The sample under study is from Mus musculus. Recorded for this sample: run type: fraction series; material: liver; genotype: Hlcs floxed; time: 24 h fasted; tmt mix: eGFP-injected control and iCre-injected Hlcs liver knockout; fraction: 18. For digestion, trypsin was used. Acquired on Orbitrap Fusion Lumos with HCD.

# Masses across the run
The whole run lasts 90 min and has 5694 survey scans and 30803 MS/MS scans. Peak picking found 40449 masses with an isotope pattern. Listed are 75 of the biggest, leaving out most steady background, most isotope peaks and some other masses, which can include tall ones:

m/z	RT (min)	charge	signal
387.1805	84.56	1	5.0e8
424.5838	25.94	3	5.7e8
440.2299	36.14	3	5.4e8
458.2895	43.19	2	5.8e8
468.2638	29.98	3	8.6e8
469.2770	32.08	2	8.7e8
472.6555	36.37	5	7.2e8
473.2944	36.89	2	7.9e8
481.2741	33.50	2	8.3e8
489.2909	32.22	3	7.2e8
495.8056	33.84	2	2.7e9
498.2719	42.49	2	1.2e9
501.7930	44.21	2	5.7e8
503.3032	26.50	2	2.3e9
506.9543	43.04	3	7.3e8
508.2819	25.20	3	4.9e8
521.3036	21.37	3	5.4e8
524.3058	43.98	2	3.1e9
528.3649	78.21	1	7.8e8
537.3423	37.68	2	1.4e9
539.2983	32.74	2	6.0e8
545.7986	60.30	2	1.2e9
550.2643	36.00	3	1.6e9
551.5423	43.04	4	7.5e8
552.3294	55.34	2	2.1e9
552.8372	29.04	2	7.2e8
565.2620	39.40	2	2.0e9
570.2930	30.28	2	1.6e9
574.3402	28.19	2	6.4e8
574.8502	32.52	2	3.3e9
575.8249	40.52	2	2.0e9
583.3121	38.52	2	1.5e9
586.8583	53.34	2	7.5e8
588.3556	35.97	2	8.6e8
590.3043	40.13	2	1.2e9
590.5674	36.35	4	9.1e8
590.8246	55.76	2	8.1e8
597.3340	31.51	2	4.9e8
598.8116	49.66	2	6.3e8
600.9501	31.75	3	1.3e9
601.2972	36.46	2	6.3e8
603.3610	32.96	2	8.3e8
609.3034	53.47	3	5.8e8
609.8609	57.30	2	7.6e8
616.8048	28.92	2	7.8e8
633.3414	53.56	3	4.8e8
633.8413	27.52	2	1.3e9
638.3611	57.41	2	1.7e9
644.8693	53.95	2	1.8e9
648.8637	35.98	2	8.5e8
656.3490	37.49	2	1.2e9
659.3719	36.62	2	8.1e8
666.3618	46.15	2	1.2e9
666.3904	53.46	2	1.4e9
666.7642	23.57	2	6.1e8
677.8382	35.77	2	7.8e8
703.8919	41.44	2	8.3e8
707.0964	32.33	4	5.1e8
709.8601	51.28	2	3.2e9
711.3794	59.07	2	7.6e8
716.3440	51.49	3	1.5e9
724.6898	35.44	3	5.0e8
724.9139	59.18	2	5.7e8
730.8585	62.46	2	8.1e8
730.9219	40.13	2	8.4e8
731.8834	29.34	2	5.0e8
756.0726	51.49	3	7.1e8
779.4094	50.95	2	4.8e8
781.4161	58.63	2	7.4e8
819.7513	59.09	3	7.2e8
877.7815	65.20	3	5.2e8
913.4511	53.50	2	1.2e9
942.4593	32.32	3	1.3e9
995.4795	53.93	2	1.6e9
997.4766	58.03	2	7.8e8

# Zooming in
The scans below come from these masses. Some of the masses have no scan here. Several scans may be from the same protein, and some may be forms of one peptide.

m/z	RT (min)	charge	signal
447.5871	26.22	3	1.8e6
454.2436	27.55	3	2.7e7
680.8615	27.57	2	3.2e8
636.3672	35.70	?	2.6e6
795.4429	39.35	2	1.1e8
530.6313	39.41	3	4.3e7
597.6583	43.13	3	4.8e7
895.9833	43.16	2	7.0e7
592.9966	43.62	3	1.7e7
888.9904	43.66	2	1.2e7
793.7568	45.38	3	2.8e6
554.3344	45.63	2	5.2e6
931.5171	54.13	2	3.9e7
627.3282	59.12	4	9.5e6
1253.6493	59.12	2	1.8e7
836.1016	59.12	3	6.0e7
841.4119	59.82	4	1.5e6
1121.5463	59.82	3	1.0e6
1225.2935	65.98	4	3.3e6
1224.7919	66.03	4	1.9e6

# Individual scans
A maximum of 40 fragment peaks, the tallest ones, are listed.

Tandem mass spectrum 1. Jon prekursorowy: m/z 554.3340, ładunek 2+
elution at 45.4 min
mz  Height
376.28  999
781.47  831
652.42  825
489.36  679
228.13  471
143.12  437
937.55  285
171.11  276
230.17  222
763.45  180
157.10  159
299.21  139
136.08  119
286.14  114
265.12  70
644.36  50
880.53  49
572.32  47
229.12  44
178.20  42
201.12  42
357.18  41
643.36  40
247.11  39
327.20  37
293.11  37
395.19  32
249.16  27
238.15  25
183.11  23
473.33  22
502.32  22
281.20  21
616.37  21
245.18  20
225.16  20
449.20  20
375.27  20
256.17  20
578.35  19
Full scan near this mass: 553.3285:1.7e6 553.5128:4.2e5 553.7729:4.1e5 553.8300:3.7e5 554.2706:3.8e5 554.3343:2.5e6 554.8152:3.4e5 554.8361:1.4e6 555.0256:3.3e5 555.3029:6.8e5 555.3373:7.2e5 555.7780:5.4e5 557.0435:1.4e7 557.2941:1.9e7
Likeliest peptide: AVGVEYIK(tmt) (confident)
Source protein: Choline dehydrogenase, mitochondrial (Chdh, Q8BJ64)
Peaks accounted for:
Imm-Y 136.08
a2 143.12
int. VG 157.10
b2 171.11
int. VE-CO 201.12
b3 228.13
int. VE 229.12
intact tag 230.17
int. VGV 256.17
int. EY-CO 265.12
int. GVE 286.14
int. EY 293.11
a4 299.21
b4 327.20
y1 376.28
int. GVEY 449.20
y2 489.36
y3 652.42
y4-H2O 763.45
y4 781.47
y5 880.53
y6 937.55

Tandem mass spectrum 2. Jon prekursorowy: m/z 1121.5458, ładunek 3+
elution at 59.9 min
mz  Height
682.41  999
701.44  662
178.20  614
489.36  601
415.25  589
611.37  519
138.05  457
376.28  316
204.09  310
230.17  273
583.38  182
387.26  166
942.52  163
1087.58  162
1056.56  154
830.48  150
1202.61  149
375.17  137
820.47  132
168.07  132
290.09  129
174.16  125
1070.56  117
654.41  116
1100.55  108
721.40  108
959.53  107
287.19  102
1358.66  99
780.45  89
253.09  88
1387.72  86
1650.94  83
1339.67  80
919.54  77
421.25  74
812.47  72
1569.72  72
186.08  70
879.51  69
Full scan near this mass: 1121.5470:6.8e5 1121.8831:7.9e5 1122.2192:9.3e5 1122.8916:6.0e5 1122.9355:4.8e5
Likeliest peptide: (tmt)-GQPVAPYNTTQFLM(ox)DDHDQEEPDLK(tmt) (confident)
Source protein: Protein HEXIM1 (Hexim1, Q8R409)
Peaks accounted for:
intact tag 230.17
int. DH 253.09
b1 287.19
int. PYN 375.17
y1 376.28
a2 387.26
b2 415.25
y2 489.36
a4 583.38
b4 611.37
a5 654.41
b5 682.41
y4 701.44
y5-H2O 812.47
y5 830.48
b7 942.52
y6 959.53
b8 1056.56
y7-NH3 1070.56
y7 1087.58
y8 1202.61
y9 1339.67
y11 1569.72

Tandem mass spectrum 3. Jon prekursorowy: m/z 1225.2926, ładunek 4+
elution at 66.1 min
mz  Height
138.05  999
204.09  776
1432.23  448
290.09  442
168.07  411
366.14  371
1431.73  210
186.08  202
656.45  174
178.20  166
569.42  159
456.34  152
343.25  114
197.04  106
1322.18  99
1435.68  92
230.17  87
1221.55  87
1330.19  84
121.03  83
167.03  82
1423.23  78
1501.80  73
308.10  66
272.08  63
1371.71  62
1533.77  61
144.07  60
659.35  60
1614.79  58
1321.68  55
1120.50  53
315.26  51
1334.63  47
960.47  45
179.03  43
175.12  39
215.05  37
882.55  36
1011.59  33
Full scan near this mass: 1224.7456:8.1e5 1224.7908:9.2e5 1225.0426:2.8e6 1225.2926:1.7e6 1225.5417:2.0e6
Likeliest peptide: (tmt)-IIISPEEN(HexNAc4Hex5NeuGc2)VTLTC(cam)TAENQLER via the M+2 peak (fairly confident)
Source protein: CD166 antigen (Alcam, Q61490)
Peaks accounted for:
HexNAc fragment oxonium 138.05
HexNAc fragment oxonium 144.07
HexNAc-2H2O oxonium 168.07
y1 175.12
HexNAc-H2O oxonium 186.08
HexNAc oxonium 204.09
intact tag 230.17
NeuGc-H2O oxonium 290.09
NeuGc oxonium 308.10
a1 315.26
b1 343.25
HexHexNAc oxonium 366.14
b2 456.34
b3 569.42
b4 656.45
y5 659.35
b6 882.55
y8 960.47
b7 1011.59
y9 1120.50
y10 1221.55
Y0 2+ 1330.19
y11 1334.63
Y1 2+ 1431.73
Y1 2+ M+1 1432.23
y12 1435.68

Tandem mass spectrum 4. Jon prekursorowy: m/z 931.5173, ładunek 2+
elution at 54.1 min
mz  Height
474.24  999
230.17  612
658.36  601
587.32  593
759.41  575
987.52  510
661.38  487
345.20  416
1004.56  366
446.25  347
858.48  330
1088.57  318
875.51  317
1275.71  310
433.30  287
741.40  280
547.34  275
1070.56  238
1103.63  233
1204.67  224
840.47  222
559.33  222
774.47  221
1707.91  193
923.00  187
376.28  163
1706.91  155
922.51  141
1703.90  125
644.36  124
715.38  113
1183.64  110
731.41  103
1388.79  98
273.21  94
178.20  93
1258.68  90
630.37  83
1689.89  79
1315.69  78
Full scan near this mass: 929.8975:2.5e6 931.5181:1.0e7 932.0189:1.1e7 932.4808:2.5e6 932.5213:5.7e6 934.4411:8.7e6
Likeliest peptide: (tmt)-DEIATVETINNGK(tmt) (confident)
Source protein: 4-trimethylaminobutyraldehyde dehydrogenase (Aldh9a1, Q9JLJ2)
Peaks accounted for:
intact tag 230.17
b1 345.20
y1 376.28
y2 433.30
a2 446.25
b2 474.24
y3 547.34
a3 559.33
b3 587.32
a4 630.37
y4-NH3 644.36
b4 658.36
y4 661.38
a5 731.41
b5-H2O 741.40
b5 759.41
y5 774.47
b6-H2O 840.47
b6 858.48
y6 875.51
precursor-H2O 2+ 922.51
precursor-NH3 2+ 923.00
b7 987.52
y7 1004.56
b8-H2O 1070.56
b8 1088.57
y8 1103.63
b9-H2O 1183.64
y9 1204.67
y10-NH3 1258.68
y10 1275.71
b10 1315.69
y11 1388.79

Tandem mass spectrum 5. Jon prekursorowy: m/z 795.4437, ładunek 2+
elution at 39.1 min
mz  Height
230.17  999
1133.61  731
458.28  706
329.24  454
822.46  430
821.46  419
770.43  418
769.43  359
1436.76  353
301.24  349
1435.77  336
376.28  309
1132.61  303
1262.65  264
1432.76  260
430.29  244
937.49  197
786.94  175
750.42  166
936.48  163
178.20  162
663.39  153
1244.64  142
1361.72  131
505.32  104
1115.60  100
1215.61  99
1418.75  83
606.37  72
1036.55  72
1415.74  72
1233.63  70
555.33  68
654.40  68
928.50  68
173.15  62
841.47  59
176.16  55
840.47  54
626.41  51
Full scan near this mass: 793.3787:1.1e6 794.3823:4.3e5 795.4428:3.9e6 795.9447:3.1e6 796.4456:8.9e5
Likeliest peptide: (tmt)-VEPVDASGTEK(tmt) (confident)
Source protein: 4-trimethylaminobutyraldehyde dehydrogenase (Aldh9a1, Q9JLJ2)
Peaks accounted for:
intact tag 230.17
a1 301.24
b1 329.24
y1 376.28
a2 430.29
b2 458.28
y2 505.32
b3 555.33
y3 606.37
a4 626.41
b4 654.40
y4 663.39
y5 750.42
b5 769.43
y6 821.46
b6-H2O 822.46
b6 840.47
b6 M+1 841.47
y7 936.48
y9 1132.61

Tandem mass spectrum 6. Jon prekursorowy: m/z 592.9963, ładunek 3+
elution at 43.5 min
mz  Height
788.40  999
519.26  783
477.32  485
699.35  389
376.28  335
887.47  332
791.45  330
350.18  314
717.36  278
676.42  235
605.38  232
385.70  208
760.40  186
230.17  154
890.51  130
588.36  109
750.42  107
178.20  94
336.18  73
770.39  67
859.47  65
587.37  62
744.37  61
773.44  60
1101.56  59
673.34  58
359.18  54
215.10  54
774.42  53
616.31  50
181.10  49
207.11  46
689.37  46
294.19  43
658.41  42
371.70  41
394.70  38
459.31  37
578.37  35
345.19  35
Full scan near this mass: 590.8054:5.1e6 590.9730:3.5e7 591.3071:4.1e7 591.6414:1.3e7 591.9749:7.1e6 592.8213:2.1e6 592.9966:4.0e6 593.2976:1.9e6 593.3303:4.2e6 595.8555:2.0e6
Likeliest peptide: (tmt)-SSDPTAVVDAQTK(tmt) (confident)
Source protein: Choline dehydrogenase, mitochondrial (Chdh, Q8BJ64)
Peaks accounted for:
int. VD 215.10
intact tag 230.17
y3-H2O 2+ 294.19
y1 376.28
y2-H2O 459.31
y2 477.32
b3 519.26
y3-H2O 587.37
y3-NH3 588.36
y3 605.38
b4 616.31
y4-H2O 658.41
y4 676.42
a5 689.37
b5-H2O 699.35
b5 717.36
a6 760.40
b6-H2O 770.39
y5-H2O 773.44
y5-NH3 774.42
b6 788.40
y5 791.45
a7 859.47
b7 887.47
y6 890.51
b9 1101.56

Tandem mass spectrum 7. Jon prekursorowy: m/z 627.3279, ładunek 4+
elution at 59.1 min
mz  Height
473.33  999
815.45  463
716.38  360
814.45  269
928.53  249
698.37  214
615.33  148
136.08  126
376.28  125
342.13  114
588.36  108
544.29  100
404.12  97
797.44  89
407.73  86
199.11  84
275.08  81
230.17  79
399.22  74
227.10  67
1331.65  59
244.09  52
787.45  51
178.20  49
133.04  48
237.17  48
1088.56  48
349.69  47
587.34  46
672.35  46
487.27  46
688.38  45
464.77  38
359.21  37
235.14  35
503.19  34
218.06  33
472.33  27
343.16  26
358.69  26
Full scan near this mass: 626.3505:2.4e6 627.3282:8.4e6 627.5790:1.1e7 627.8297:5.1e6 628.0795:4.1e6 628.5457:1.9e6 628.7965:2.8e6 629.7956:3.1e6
Likeliest peptide: (tmt)-EQGATVLC(cam)GGEVYVPEDPK(tmt) (confident)
Source protein: 4-trimethylaminobutyraldehyde dehydrogenase (Aldh9a1, Q9JLJ2)
Peaks accounted for:
Imm-C(cam) 133.04
Imm-Y 136.08
int. PE-CO 199.11
int. C(cam)G 218.06
int. PE 227.10
intact tag 230.17
y2 2+ 237.17
int. GGE 244.09
int. C(cam)GG 275.08
int. PED 342.13
int. GGEV 343.16
b1 359.21
y1 376.28
int. C(cam)GGE 404.12
y5 2+ 407.73
y2 473.33
b2 487.27
b3 544.29
a4 587.34
y3 588.36
b4 615.33
y10-H2O 2+ 672.35
a5 688.38
b5-H2O 698.37
b5 716.38
a6 787.45
b6-H2O 797.44
y5 814.45
b6 815.45
b7 928.53
b8 1088.56
b11 1331.65

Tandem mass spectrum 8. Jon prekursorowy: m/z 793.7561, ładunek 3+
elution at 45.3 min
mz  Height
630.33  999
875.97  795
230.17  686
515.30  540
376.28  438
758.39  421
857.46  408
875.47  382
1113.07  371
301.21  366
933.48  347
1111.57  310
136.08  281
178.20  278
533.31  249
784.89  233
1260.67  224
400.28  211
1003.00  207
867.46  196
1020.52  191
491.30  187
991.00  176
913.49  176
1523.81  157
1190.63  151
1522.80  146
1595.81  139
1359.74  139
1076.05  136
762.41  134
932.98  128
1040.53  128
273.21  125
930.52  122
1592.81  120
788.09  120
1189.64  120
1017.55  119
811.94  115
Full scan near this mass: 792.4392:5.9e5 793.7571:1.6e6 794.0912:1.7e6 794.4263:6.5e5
Likeliest peptide: (tmt)-AVDN(deam)QVYVATASPARDDK(tmt) (confident)
Source protein: Omega-amidase NIT2 (Nit2, Q9JHW2)
Peaks accounted for:
Imm-Y 136.08
intact tag 230.17
a1 273.21
b1 301.21
y1 376.28
b2 400.28
y2 491.30
b3 515.30
b4 630.33
b5 758.39
precursor-NH3 3+ 788.09
b6 857.46
y14 2+ 875.47
y14 2+ M+1 875.97
y6-NH3 913.49
y6 930.52
y15 2+ 932.98
y7 1017.55
b7 1020.52
y9 1189.64
b9 1190.63
y10 1260.67
y11 1359.74
y12 1522.80
y12 M+1 1523.81

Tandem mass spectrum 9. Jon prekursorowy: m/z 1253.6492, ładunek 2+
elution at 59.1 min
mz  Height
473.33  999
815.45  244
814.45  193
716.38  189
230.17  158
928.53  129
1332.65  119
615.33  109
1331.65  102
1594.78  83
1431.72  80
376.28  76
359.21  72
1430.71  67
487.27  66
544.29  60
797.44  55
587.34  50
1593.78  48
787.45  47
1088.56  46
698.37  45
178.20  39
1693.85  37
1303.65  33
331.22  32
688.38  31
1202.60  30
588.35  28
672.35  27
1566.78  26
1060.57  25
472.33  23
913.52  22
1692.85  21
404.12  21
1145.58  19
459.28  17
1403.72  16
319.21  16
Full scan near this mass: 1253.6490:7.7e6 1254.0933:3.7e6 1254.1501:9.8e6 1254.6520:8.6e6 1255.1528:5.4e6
The same neutral mass as scan 7, at another charge and at about the same time. Shared peaks include that scan's b6, b7, b8, b11, y1, y2, y3 and y5.
Likeliest peptide: (tmt)-EQGATVLC(cam)GGEVYVPEDPK(tmt) (confident)
Source protein: 4-trimethylaminobutyraldehyde dehydrogenase (Aldh9a1, Q9JLJ2)
Peaks accounted for:
intact tag 230.17
a1 331.22
b1 359.21
y1 376.28
int. C(cam)GGE 404.12
a2 459.28
y2 473.33
b2 487.27
b3 544.29
a4 587.34
y3 588.35
b4 615.33
y10-H2O 2+ 672.35
a5 688.38
b5-H2O 698.37
b5 716.38
a6 787.45
b6-H2O 797.44
y5 814.45
b6 815.45
y6 913.52
b7 928.53
a8 1060.57
b8 1088.56
b9 1145.58
b10 1202.60
a11 1303.65
b11 1331.65
b11 M+1 1332.65
b12 1430.71
b12 M+1 1431.72
b13 1593.78
b13 M+1 1594.78
b14 1692.85
b14 M+1 1693.85

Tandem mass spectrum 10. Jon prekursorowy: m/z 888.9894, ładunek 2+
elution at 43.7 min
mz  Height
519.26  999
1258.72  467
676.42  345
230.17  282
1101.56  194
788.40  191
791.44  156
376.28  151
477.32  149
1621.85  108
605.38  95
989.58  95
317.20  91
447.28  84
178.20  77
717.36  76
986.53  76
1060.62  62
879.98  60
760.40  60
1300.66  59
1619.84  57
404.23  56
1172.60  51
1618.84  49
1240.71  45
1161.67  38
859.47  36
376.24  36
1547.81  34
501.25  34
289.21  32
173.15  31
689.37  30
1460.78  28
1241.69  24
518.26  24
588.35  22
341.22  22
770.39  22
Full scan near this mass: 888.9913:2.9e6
Same neutral mass as scan 6, at another charge and at about the same time. The peaks in common include scan 6's b5, b6, b9, y1, y2, y3, y4 and y5.
Likeliest peptide: (tmt)-SSDPTAVVDAQTK(tmt) (confident)
Source protein: Choline dehydrogenase, mitochondrial (Chdh, Q8BJ64)
Peaks accounted for:
intact tag 230.17
a1 289.21
b1 317.20
a2 376.24
y1 376.28
b2 404.23
y2 477.32
b3-H2O 501.25
b3 519.26
y3-NH3 588.35
y3 605.38
y4 676.42
a5 689.37
b5 717.36
a6 760.40
b6-H2O 770.39
b6 788.40
y5 791.44
precursor-H2O 2+ 879.98
b8 986.53
y7 989.58
y8 1060.62
b9 1101.56
y9 1161.67
b10 1172.60
y10-H2O 1240.71
y10-NH3 1241.69
y10 1258.72
b11 1300.66
y12 1460.78

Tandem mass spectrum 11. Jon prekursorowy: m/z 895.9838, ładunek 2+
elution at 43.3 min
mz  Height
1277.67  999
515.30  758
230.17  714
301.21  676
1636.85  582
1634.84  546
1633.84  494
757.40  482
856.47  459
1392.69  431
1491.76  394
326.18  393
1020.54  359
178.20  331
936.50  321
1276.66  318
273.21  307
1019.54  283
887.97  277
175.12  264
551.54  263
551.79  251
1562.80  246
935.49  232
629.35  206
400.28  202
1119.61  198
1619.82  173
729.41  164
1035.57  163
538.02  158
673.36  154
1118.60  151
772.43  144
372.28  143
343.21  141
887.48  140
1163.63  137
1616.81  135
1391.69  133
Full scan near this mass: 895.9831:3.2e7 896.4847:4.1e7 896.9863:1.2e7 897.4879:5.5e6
Against scan 8, this peptide measures about 588.29 Da lighter. Recurring here: that scan's b1, b2 and b3.
Likeliest peptide: (tmt)-AVDNQVYVATASPAR (confident)
Source protein: Omega-amidase NIT2 (Nit2, Q9JHW2)
Peaks accounted for:
y1 175.12
intact tag 230.17
a1 273.21
b1 301.21
y3-NH3 326.18
y3 343.21
a2 372.28
b2 400.28
b3 515.30
b4 629.35
y7 673.36
a5 729.41
b5 757.40
y8 772.43
b6 856.47
y9 935.49
b7 1019.54
b7 M+1 1020.54
b8 1118.60
b8 M+1 1119.61
y12 1276.66
y13 1391.69

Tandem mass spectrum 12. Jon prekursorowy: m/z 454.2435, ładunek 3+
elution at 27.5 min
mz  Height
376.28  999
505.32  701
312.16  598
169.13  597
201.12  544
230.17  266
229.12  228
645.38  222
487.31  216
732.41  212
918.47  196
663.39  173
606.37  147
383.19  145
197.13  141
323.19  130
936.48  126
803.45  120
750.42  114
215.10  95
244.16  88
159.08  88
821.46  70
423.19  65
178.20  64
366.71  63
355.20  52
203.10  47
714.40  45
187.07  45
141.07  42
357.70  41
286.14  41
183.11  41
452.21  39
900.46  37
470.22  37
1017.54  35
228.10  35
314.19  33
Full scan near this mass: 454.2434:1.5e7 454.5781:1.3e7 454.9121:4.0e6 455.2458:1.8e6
Against scan 5, the neutral mass is about 229.16 Da lighter. Recurring here: that scan's y1, y2, y3, y4, y5, y6 and y7. Moved by the same mass: scan 5's b2 to 229.12.
Likeliest peptide: VEPVDASGTEK(tmt) (confident)
Source protein: 4-trimethylaminobutyraldehyde dehydrogenase (Aldh9a1, Q9JLJ2)
Peaks accounted for:
int. AS-H2O 141.07
int. AS 159.08
int. PV-CO 169.13
int. DA 187.07
int. PV 197.13
a2 201.12
int. VD 215.10
b2 229.12
intact tag 230.17
y2-H2O 2+ 244.16
int. VDA 286.14
int. PVD 312.16
y4-H2O 2+ 323.19
y5-H2O 2+ 366.71
y1 376.28
int. PVDA 383.19
int. PVDAS 470.22
y2-H2O 487.31
y2 505.32
y3 606.37
y4-H2O 645.38
y4 663.39
y5-H2O 732.41
y5 750.42
y6-H2O 803.45
y6 821.46
y7-H2O 918.47
y7 936.48
y8-H2O 1017.54

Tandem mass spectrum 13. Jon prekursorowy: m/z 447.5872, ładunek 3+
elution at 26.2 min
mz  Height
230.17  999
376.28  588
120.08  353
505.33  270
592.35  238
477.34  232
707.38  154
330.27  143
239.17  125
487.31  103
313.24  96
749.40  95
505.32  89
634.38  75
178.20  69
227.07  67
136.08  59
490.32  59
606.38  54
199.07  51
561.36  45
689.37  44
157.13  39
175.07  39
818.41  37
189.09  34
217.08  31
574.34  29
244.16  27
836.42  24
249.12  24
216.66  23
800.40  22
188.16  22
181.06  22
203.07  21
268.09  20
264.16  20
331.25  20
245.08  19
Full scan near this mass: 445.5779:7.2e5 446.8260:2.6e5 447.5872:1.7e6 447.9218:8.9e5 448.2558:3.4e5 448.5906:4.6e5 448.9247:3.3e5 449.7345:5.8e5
Likeliest peptide: K(tmt)FEDSEK(tmt) (leaning); or (tmt)-KFEDSEK(tmt) (doubtful)
Too few site-determining ions to place the modification firmly.
Source protein: Signal recognition particle receptor subunit alpha (Srpra, Q9DBG7)
Fragments explained for the leading candidate:
Imm-F 120.08
int. DS-CO 175.07
int. SE-CO 189.09
int. SE-H2O 199.07
int. DS 203.07
int. SE 217.08
int. ED-H2O 227.07
intact tag 230.17
y2-H2O 2+ 244.16
int. ED 245.08
a1 330.27
y1 376.28
a2 477.34
y2-H2O 487.31
y2 505.32
b2 505.33
y3-H2O 574.34
y3 592.35
a3 606.38
b3 634.38
y4-H2O 689.37
y4 707.38
b4 749.40

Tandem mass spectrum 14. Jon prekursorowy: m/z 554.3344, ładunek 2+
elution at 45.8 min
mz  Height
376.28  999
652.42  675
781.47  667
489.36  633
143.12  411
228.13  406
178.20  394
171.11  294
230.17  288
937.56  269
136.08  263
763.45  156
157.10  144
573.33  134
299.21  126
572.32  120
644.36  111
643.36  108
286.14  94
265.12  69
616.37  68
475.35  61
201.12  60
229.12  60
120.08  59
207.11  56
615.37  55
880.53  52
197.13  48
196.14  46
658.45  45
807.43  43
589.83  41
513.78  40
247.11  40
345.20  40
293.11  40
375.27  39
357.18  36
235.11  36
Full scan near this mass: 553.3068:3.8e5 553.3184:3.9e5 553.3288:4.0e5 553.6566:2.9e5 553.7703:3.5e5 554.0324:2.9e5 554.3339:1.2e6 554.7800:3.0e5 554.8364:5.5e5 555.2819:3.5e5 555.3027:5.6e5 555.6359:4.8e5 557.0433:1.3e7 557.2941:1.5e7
Same precursor as scan 1 and at about the same time. The peaks in common include scan 1's b2, b3, y1, y2, y3, y4, y5 and y6.
Likeliest peptide: AVGVEYIK(tmt) (confident)
Source protein: Choline dehydrogenase, mitochondrial (Chdh, Q8BJ64)
Peaks accounted for:
Imm-Y 136.08
a2 143.12
int. VG 157.10
b2 171.11
int. VE-CO 201.12
b3 228.13
int. VE 229.12
intact tag 230.17
int. EY-CO 265.12
int. GVE 286.14
int. EY 293.11
y1 376.28
y2 489.36
y3 652.42
y4-H2O 763.45
y4 781.47
y5 880.53
y6 937.56

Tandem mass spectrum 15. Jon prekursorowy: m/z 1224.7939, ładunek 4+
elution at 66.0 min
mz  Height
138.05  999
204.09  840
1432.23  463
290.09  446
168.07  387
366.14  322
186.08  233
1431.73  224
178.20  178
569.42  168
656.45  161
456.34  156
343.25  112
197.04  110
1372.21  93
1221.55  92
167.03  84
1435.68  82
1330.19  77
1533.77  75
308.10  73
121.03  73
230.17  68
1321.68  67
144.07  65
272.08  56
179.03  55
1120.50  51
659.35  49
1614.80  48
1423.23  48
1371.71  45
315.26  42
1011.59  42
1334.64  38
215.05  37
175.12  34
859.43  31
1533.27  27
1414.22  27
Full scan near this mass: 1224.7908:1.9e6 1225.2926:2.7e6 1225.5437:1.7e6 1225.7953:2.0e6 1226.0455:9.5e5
Likeliest peptide: (tmt)-IIISPEEN(HexNAc4Hex5NeuGc2)VTLTC(cam)TAENQLER (fairly confident)
Source protein: CD166 antigen (Alcam, Q61490)
Peaks accounted for:
HexNAc fragment oxonium 138.05
HexNAc fragment oxonium 144.07
HexNAc-2H2O oxonium 168.07
y1 175.12
HexNAc-H2O oxonium 186.08
HexNAc oxonium 204.09
intact tag 230.17
NeuGc-H2O oxonium 290.09
NeuGc oxonium 308.10
a1 315.26
b1 343.25
HexHexNAc oxonium 366.14
b2 456.34
b3 569.42
b4 656.45
y5 659.35
y7 859.43
b7 1011.59
y9 1120.50
y10 1221.55
Y0 2+ 1330.19
y11 1334.64
Y1 2+ 1431.73
Y1 2+ M+1 1432.23
y12 1435.68
Y2 2+ 1533.27
Y2 2+ M+1 1533.77

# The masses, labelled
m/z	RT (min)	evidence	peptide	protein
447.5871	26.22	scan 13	K(tmt)FEDSEK(tmt) (site uncertain)	Srpra
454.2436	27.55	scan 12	VEPVDASGTEK(tmt)	Aldh9a1
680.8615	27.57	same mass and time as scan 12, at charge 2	VEPVDASGTEK(tmt)	Aldh9a1
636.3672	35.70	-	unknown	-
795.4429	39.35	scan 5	(tmt)-VEPVDASGTEK(tmt)	Aldh9a1
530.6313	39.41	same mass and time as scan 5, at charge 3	(tmt)-VEPVDASGTEK(tmt)	Aldh9a1
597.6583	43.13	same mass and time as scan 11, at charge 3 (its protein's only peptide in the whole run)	(tmt)-AVDNQVYVATASPAR	Nit2 (rests on one peptide)
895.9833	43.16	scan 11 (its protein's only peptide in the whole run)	(tmt)-AVDNQVYVATASPAR	Nit2 (rests on one peptide)
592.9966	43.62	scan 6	(tmt)-SSDPTAVVDAQTK(tmt)	Chdh
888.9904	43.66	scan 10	(tmt)-SSDPTAVVDAQTK(tmt)	Chdh
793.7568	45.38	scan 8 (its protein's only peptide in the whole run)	(tmt)-AVDN(deam)QVYVATASPARDDK(tmt)	Nit2 (rests on one peptide)
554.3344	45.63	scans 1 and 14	AVGVEYIK(tmt)	Chdh
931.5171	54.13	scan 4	(tmt)-DEIATVETINNGK(tmt)	Aldh9a1
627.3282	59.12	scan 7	(tmt)-EQGATVLC(cam)GGEVYVPEDPK(tmt)	Aldh9a1
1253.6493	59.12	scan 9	(tmt)-EQGATVLC(cam)GGEVYVPEDPK(tmt)	Aldh9a1
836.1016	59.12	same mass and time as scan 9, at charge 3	(tmt)-EQGATVLC(cam)GGEVYVPEDPK(tmt)	Aldh9a1
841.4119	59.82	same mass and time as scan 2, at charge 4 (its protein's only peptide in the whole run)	(tmt)-GQPVAPYNTTQFLM(ox)DDHDQEEPDLK(tmt)	Hexim1 (rests on one peptide)
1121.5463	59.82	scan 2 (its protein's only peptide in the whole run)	(tmt)-GQPVAPYNTTQFLM(ox)DDHDQEEPDLK(tmt)	Hexim1 (rests on one peptide)
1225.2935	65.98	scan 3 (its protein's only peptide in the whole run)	(tmt)-IIISPEEN(HexNAc4Hex5NeuGc2)VTLTC(cam)TAENQLER via the M+2 peak	Alcam (rests on one peptide)
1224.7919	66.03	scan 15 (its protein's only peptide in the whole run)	(tmt)-IIISPEEN(HexNAc4Hex5NeuGc2)VTLTC(cam)TAENQLER	Alcam (rests on one peptide)

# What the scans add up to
- Scans 1, 6, 10 and 14: 2 peptides of Choline dehydrogenase, mitochondrial (Chdh, Q8BJ64). These scans cover residues 274-281 and 523-535 of its 596 residues.
- Scans 4, 5, 7, 9 and 12: 3 peptides of 4-trimethylaminobutyraldehyde dehydrogenase (Aldh9a1, Q9JLJ2). These scans cover residues 20-30, 89-101 and 348-366 of its 494 residues.
- Scans 8 and 11: 2 peptides of Omega-amidase NIT2 (Nit2, Q9JHW2). These scans cover residues 196-213 of its 276 residues.